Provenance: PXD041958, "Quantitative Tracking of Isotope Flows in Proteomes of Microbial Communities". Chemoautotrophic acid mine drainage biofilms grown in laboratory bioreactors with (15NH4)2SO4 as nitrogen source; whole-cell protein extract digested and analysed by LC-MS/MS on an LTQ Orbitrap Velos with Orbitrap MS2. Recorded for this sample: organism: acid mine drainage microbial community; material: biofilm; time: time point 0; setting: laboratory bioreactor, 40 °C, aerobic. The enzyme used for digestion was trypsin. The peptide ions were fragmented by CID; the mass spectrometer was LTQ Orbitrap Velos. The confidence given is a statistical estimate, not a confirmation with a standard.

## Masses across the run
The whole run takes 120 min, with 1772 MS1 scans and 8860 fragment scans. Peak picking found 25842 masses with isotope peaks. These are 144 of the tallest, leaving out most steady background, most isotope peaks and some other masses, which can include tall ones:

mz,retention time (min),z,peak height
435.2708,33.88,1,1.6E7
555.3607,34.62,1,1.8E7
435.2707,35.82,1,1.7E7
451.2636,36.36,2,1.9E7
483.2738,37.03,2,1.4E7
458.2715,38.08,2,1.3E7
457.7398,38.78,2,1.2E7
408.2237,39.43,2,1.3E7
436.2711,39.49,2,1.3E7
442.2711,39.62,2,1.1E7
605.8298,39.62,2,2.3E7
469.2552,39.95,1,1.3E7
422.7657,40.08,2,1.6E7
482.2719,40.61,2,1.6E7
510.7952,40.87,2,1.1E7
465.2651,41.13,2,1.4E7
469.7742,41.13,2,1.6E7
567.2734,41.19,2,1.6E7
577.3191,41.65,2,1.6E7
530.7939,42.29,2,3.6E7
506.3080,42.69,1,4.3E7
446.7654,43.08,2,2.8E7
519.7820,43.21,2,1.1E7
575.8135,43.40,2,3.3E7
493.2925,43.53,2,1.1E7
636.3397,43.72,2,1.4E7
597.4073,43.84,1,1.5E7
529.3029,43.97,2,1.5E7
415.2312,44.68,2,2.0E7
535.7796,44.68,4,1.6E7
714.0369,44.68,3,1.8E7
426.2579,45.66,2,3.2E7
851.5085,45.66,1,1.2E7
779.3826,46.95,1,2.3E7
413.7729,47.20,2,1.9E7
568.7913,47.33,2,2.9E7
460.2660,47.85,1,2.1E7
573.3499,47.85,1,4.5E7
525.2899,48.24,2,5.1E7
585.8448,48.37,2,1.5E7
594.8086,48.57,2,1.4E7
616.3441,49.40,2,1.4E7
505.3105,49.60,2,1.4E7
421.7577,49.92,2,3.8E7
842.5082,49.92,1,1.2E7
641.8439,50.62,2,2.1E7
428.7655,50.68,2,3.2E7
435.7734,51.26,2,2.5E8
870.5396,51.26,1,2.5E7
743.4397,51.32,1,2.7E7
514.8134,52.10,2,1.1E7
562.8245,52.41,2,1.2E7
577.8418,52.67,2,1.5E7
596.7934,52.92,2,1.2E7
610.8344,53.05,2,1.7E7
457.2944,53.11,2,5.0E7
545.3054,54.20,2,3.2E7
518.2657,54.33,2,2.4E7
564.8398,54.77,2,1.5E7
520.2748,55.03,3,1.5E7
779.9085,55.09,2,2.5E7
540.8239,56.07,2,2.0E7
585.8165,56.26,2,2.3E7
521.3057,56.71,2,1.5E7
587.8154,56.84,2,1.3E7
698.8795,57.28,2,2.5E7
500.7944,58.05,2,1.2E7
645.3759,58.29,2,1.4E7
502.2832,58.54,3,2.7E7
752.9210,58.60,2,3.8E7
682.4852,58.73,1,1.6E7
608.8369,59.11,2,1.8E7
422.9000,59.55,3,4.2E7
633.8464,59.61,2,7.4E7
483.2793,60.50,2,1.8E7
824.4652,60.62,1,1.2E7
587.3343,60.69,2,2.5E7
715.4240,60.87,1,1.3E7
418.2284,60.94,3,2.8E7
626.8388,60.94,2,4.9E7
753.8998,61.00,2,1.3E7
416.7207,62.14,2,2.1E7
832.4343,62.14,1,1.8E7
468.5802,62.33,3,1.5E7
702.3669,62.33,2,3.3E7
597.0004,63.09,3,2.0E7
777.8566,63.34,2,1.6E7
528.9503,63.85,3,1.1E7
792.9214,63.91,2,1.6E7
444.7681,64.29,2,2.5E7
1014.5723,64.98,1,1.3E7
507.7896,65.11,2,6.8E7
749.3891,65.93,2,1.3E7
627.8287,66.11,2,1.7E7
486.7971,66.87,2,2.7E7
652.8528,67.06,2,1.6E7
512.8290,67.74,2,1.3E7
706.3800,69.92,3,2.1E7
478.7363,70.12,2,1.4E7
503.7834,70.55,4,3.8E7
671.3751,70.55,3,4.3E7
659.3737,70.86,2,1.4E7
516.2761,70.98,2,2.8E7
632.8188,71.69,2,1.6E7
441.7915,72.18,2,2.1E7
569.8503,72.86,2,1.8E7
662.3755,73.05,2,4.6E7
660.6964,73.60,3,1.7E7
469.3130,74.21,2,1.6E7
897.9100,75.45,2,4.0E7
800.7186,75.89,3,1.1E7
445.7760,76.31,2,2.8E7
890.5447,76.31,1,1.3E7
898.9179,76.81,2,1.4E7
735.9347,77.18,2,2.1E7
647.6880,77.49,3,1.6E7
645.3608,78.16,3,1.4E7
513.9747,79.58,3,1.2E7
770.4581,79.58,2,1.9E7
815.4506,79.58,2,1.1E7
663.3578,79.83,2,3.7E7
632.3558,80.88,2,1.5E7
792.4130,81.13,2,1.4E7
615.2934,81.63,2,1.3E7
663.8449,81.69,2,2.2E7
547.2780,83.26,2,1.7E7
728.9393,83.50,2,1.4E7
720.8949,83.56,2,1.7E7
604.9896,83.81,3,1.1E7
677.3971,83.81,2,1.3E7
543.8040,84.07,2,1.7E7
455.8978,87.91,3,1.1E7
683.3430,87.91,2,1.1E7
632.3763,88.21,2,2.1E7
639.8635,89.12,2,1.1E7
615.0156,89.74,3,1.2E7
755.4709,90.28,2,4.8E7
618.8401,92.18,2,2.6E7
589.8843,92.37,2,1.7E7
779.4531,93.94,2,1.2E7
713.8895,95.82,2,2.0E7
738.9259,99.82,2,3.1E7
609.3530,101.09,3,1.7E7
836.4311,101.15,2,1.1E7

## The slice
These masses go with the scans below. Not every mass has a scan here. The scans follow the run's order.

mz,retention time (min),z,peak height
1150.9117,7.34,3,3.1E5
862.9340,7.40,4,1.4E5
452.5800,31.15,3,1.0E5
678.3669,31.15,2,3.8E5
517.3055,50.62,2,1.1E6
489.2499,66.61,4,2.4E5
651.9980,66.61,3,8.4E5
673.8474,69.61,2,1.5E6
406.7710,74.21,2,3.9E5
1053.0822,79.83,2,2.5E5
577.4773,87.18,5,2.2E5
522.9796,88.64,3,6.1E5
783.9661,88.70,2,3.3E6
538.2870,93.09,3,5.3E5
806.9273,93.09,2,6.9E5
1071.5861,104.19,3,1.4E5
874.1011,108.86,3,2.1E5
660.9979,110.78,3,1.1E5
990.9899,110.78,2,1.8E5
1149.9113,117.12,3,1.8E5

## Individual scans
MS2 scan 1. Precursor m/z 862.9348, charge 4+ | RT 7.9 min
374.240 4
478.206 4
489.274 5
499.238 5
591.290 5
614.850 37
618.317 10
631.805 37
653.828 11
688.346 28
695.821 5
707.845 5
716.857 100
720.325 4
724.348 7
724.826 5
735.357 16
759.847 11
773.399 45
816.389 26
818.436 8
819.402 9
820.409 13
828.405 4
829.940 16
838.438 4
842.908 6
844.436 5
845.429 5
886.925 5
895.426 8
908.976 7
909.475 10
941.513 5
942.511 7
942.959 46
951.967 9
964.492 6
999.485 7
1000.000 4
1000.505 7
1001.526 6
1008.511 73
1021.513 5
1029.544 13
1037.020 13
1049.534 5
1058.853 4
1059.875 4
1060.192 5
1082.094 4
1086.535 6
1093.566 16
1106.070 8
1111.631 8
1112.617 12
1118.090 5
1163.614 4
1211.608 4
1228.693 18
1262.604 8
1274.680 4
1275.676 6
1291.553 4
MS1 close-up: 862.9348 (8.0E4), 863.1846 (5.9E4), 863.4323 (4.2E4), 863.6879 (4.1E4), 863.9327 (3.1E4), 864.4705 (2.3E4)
Explained peaks:
* 489.274 = y4
* 618.317 = y5
* 818.436 = y7
* 1262.604 = y11
* 631.805 = y11++
* 688.346 = y12++
* 716.857 = y13++
* 773.399 = y14++
* 829.940 = y15++
* 908.976 = y17++
* 1029.544 = y20++
* 1291.553 = b13
* 707.845 = y13-H2O++
* 909.475 = y17++ isotope
Top hit: EVGGTDLATNMAMVGAIASILGIPSMESLEQSVR at M+1
Estimated confidence: 0.90
Alternative assignments: none found

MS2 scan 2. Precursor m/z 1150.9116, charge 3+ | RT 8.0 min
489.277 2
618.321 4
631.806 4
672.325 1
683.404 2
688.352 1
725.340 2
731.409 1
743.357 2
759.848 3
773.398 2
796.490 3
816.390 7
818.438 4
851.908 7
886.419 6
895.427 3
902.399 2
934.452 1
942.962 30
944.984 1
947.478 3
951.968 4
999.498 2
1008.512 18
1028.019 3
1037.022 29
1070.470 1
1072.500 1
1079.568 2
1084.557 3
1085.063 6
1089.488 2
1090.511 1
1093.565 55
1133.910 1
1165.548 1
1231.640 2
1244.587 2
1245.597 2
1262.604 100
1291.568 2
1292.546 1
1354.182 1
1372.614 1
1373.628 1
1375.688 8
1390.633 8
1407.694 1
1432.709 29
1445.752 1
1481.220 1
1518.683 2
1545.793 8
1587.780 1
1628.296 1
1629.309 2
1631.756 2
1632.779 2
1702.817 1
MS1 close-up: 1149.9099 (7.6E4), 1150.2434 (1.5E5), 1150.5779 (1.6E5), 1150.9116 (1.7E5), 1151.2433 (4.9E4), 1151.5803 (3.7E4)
Explained peaks:
* 489.277 = y4
* 618.321 = y5
* 731.409 = y6
* 818.438 = y7
* 947.478 = y8
* 1165.548 = y10
* 1262.604 = y11
* 631.806 = y11++
* 1375.688 = y12
* 688.352 = y12++
* 1432.709 = y13
* 1545.793 = y14
* 773.398 = y14++
* 672.325 = b7
* 743.357 = b8
* 1089.488 = b11
* 1291.568 = b13
* 1390.633 = b14
* 1518.683 = b16
* 1702.817 = b18
* 1244.587 = y11-H2O
* 725.340 = b8-H2O
* 1372.614 = b14-H2O
* 1245.597 = y11-H2O isotope
* 1373.628 = b14-H2O isotope
Top hit: EVGGTDLATNMAMVGAIASILGIPSMESLEQSVR at M+3
Estimated confidence: 0.99
Alternative assignments: none found

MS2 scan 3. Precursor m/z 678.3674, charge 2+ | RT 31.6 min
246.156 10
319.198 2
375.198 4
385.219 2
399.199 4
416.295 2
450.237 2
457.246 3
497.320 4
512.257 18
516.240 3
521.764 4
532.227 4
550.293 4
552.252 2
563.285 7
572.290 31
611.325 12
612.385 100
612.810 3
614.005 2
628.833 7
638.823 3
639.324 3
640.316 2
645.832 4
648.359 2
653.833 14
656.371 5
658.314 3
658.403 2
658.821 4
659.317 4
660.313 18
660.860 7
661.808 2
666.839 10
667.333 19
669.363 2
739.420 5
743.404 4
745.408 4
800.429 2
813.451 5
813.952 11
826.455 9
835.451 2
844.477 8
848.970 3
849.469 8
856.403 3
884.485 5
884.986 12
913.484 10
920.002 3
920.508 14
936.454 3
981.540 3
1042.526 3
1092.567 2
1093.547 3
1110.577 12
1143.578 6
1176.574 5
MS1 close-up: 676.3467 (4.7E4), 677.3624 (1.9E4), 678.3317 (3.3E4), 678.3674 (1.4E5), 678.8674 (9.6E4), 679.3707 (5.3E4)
Explained peaks:
* 246.156 = y2
* 375.198 = y3
* 512.257 = y4
* 611.325 = y5
* 739.420 = y6
* 826.455 = y7
* 913.484 = y8
* 457.246 = y8++
* 1042.526 = y9
* 521.764 = y9++
* 1143.578 = y10
* 572.290 = y10++
* 628.833 = y11++
* 745.408 = b7
* 844.477 = b8
* 981.540 = b9
* 1110.577 = b10
* 563.285 = y10-H2O++
* 1092.567 = b10-H2O
* 1093.547 = b10-NH3
* 669.363 = prec-H2O++
Top hit: VLTESSKVHEAR
Estimated confidence: 0.99
Alternative assignments: none found

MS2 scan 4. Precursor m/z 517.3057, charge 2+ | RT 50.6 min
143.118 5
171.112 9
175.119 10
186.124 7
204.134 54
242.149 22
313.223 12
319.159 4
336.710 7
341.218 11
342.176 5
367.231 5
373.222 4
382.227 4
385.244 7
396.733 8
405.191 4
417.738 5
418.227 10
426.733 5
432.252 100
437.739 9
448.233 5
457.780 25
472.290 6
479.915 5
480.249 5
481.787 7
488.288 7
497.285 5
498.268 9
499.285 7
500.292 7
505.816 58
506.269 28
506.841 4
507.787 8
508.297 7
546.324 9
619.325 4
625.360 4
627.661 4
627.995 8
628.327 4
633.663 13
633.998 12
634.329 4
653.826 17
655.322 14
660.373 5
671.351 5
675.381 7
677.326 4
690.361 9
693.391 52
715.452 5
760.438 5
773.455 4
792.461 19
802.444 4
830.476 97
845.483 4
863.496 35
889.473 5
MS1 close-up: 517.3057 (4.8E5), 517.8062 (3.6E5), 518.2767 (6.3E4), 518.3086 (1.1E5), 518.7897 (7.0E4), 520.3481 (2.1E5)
Explained peaks:
* 204.134 = y2
* 319.159 = y3
* 418.227 = y4
* 546.324 = y5
* 693.391 = y6
* 792.461 = y7
* 396.733 = y7++
* 863.496 = y8
* 432.252 = y8++
* 481.787 = y9++
* 171.112 = b2
* 242.149 = b3
* 341.218 = b4
* 488.288 = b5
* 715.452 = b7
* 830.476 = b8
* 186.124 = y2-H2O
* 675.381 = y6-H2O
* 845.483 = y8-H2O
* 143.118 = a2
* 313.223 = a4
* 508.297 = prec-H2O++
Top hit: AVAVFKVDGK
Estimated confidence: 0.99
Alternative assignments: none found

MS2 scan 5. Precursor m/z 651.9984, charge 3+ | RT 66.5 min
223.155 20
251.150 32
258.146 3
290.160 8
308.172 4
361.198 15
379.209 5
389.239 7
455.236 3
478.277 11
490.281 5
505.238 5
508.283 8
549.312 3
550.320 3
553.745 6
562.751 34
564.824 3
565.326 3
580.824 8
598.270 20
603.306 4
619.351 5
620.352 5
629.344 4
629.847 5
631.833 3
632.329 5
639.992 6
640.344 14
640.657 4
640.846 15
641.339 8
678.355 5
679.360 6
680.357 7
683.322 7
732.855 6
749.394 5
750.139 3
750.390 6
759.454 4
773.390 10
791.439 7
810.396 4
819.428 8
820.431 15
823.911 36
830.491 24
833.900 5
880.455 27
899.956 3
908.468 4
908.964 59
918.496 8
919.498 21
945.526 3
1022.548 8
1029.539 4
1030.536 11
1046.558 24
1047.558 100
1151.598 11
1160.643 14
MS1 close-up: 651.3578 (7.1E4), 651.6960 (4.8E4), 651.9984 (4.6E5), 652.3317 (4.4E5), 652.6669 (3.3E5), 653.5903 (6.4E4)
Explained peaks:
* 490.281 = y4
* 759.454 = y7
* 830.491 = y8
* 945.526 = y9
* 680.357 = y12++
* 773.390 = y14++
* 823.911 = y15++
* 880.455 = y16++
* 908.964 = y17++
* 308.172 = b3
* 505.238 = b9++
* 562.751 = b10++
* 598.270 = b11++
* 683.322 = b13++
* 732.855 = b14++
* 833.900 = b16++
* 629.344 = y6-NH3
* 899.956 = y17-H2O++
* 290.160 = b3-H2O
* 553.745 = b10-H2O++
Top hit: HGLTGEREEDAIGVMALR
Estimated confidence: 0.99
Alternative assignments: none found

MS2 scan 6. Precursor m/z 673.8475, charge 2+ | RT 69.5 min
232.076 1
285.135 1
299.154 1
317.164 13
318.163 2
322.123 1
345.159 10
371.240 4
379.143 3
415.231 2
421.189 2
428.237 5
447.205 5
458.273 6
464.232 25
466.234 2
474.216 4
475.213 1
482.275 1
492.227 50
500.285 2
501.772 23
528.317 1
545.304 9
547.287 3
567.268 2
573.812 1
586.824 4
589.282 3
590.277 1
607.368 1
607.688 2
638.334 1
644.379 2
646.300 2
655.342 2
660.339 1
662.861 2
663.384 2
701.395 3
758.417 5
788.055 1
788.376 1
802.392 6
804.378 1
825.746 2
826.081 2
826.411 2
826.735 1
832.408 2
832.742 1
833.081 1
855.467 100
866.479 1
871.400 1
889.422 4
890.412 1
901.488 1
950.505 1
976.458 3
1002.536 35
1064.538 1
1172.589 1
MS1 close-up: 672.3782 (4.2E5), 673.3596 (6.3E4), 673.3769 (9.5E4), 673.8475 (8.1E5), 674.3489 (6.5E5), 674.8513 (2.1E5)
Explained peaks:
* 371.240 = y3
* 458.273 = y4
* 545.304 = y5
* 644.379 = y6
* 701.395 = y7
* 758.417 = y8
* 855.467 = y9
* 428.237 = y9++
* 1002.536 = y10
* 501.772 = y10++
* 586.824 = y12++
* 638.334 = y13++
* 232.076 = b3
* 345.159 = b4
* 492.227 = b5
* 589.282 = b6
* 646.300 = b7
* 802.392 = b9
* 889.422 = b10
* 976.458 = b11
* 1172.589 = b13
* 474.216 = b5-H2O
* 317.164 = a4
* 464.232 = a5
* 415.231 = GIFP internal
* 421.189 = CGIF internal
Top hit: ACGIFPGGVSSPVR
Estimated confidence: 0.99
Alternative assignments: none found

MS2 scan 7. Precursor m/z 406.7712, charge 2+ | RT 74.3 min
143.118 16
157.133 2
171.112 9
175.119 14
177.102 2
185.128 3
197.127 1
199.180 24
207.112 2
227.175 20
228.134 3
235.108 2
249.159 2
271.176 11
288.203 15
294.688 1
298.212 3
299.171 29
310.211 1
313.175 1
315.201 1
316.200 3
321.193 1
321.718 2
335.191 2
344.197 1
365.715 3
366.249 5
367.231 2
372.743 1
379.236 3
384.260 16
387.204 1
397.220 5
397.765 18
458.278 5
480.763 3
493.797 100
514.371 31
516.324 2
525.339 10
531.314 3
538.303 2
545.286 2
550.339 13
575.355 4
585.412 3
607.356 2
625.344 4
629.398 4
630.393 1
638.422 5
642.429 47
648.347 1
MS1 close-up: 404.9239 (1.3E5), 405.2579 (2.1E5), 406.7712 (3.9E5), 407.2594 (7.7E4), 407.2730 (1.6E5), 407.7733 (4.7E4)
Explained peaks:
* 175.119 = y1
* 288.203 = y2
* 514.371 = y4
* 585.412 = y5
* 642.429 = y6
* 321.718 = y6++
* 171.112 = b2
* 228.134 = b3
* 299.171 = b4
* 525.339 = b6
* 638.422 = b7
* 271.176 = y2-NH3
* 384.260 = y3-NH3
* 143.118 = a2
* 397.765 = prec-H2O++
* 157.133 = AI-CO internal
* 185.128 = AI internal
* 199.180 = IL-CO internal
* 227.175 = IL internal
* 298.212 = AIL internal
Top hit: GLGAILLR
Estimated confidence: 0.65
Alternative assignments: another sequence or form (confidence 0.35)

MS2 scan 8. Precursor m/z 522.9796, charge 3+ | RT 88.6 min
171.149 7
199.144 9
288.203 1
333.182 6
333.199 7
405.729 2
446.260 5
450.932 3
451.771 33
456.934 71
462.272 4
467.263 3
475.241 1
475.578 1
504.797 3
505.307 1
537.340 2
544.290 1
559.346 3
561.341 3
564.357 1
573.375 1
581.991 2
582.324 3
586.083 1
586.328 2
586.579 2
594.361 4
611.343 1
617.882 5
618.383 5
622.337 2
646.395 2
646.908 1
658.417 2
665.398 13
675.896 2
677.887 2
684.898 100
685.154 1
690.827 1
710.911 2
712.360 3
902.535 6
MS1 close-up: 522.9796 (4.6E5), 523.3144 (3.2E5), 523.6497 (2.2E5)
Explained peaks:
* 446.260 = y4
* 559.346 = y5
* 658.417 = y6
* 902.535 = y8
* 451.771 = y8++
* 684.898 = y14++
* 456.934 = y14+++
* 199.144 = b2
* 537.340 = b6
* 594.361 = b7
* 665.398 = b8
* 675.896 = y14-H2O++
* 171.149 = a2
* 467.263 = PIGAGA internal
Top hit: VVPIGAGAPFVLIGEK
Estimated confidence: 0.99
Alternative assignments: none found

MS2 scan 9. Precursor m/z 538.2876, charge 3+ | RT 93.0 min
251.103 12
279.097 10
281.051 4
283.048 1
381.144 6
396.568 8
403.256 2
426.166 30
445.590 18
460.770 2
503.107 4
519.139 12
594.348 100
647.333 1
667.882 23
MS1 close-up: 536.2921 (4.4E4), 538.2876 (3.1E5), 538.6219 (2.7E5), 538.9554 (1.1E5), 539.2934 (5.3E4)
Explained peaks:
* 403.256 = y7++
* 460.770 = y8++
* 594.348 = y11++
* 396.568 = y11+++
* 667.882 = y12++
* 445.590 = y12+++
* 279.097 = b2
* 426.166 = b3
* 251.103 = a2
Top hit: DYFPGIDPLLHIGR
Estimated confidence: 0.90
Alternative assignments: none found

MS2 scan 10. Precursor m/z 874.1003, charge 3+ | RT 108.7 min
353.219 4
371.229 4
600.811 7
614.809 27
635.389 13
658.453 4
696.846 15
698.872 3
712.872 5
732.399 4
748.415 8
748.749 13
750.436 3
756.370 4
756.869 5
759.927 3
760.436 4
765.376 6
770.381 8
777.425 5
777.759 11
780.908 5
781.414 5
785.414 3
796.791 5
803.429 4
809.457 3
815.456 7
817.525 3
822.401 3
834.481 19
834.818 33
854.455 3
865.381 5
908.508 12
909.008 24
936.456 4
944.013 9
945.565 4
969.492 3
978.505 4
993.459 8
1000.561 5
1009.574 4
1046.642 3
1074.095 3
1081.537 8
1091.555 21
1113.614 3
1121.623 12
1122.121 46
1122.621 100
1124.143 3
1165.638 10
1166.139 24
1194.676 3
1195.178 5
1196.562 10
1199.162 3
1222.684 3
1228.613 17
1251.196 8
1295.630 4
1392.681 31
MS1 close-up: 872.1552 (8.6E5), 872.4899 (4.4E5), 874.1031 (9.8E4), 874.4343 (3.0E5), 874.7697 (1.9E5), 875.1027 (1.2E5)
Explained peaks:
* 635.389 = y5
* 1081.537 = y9
* 1196.562 = y10
* 1295.630 = y11
* 1392.681 = y12
* 696.846 = y12++
* 765.376 = y13++
* 865.381 = b7
* 1091.555 = b9
* 1228.613 = b10
* 614.809 = b10++
* 712.872 = b12++
* 770.381 = b13++
* 993.459 = b17++
* 732.399 = y6-H2O
* 756.370 = y13-H2O++
* 756.869 = y13-NH3++
Top hit: APFYRDDILHPVDCVEDFLISR
Estimated confidence: 0.45
Alternative assignments: APFYRDDLLHPVDCVEDFLISR (confidence 0.45)

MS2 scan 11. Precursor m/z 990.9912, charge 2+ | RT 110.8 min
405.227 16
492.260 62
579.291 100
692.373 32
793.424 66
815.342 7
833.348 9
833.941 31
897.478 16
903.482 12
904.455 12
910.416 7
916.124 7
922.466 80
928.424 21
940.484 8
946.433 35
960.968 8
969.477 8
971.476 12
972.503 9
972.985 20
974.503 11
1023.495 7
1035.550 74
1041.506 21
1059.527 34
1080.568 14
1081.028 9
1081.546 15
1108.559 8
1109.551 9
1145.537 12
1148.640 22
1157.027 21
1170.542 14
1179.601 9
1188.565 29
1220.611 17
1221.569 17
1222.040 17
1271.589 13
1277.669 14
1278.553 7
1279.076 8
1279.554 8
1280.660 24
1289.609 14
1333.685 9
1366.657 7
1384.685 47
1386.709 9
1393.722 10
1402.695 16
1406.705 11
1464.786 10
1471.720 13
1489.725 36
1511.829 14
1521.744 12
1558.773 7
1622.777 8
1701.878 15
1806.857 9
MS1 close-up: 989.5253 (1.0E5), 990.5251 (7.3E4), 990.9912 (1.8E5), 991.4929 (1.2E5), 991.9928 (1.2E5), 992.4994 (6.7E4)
Explained peaks:
* 405.227 = y3
* 492.260 = y4
* 579.291 = y5
* 692.373 = y6
* 793.424 = y7
* 922.466 = y8
* 1035.550 = y9
* 1148.640 = y10
* 1277.669 = y11
* 1406.705 = y12
* 1521.744 = y13
* 1622.777 = y14
* 833.348 = b8
* 946.433 = b9
* 1059.527 = b10
* 1188.565 = b11
* 1289.609 = b12
* 1402.695 = b13
* 1489.725 = b14
* 1806.857 = b17
* 904.455 = y8-H2O
* 815.342 = b8-H2O
* 928.424 = b9-H2O
* 1041.506 = b10-H2O
* 1170.542 = b11-H2O
* 1271.589 = b12-H2O
* 1384.685 = b13-H2O
* 1471.720 = b14-H2O
Top hit: GSTLTDEEIIETISSMVR
Estimated confidence: 0.99
Alternative assignments: none found

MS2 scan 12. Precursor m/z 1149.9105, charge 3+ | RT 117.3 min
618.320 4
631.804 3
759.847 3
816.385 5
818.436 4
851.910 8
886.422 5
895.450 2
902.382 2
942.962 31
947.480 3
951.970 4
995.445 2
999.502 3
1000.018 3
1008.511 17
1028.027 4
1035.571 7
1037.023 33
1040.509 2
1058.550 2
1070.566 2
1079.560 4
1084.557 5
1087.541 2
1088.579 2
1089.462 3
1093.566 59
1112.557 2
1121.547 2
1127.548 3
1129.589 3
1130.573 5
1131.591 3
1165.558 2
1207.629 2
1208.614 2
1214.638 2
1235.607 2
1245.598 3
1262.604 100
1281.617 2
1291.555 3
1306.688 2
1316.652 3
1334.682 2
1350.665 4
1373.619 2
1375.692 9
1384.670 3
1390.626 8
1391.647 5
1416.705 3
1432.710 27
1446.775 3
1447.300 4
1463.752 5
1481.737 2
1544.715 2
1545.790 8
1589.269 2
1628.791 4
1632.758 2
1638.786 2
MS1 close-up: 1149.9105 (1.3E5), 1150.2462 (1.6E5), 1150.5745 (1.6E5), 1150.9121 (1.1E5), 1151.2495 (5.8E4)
Explained peaks:
* 618.320 = y5
* 818.436 = y7
* 947.480 = y8
* 1165.558 = y10
* 1262.604 = y11
* 631.804 = y11++
* 1375.692 = y12
* 1432.710 = y13
* 1545.790 = y14
* 1291.555 = b13
* 1390.626 = b14
* 1070.566 = y21-NH3++
* 1373.619 = b14-NH3
Top hit: EVGGTDLATNMAMVGAIASILGIPSMESLEQSVR
Estimated confidence: 0.90
Alternative assignments: none found

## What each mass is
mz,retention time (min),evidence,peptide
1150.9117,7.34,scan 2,EVGGTDLATNMAMVGAIASILGIPSMESLEQSVR at M+3
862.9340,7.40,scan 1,EVGGTDLATNMAMVGAIASILGIPSMESLEQSVR at M+1
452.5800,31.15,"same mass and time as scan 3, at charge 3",VLTESSKVHEAR
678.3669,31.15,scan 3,VLTESSKVHEAR
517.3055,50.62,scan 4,AVAVFKVDGK
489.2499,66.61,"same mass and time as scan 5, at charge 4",HGLTGEREEDAIGVMALR
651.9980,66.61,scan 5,HGLTGEREEDAIGVMALR
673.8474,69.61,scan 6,ACGIFPGGVSSPVR
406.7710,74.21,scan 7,GLGAILLR (uncertain)
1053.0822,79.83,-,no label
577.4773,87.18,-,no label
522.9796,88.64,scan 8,VVPIGAGAPFVLIGEK
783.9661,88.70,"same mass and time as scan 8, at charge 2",VVPIGAGAPFVLIGEK
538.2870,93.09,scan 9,DYFPGIDPLLHIGR
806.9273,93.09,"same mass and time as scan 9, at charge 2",DYFPGIDPLLHIGR
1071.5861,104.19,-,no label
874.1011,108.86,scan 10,APFYRDDILHPVDCVEDFLISR (I or L uncertain)
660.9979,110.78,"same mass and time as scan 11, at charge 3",GSTLTDEEIIETISSMVR
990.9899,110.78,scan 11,GSTLTDEEIIETISSMVR
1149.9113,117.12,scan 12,EVGGTDLATNMAMVGAIASILGIPSMESLEQSVR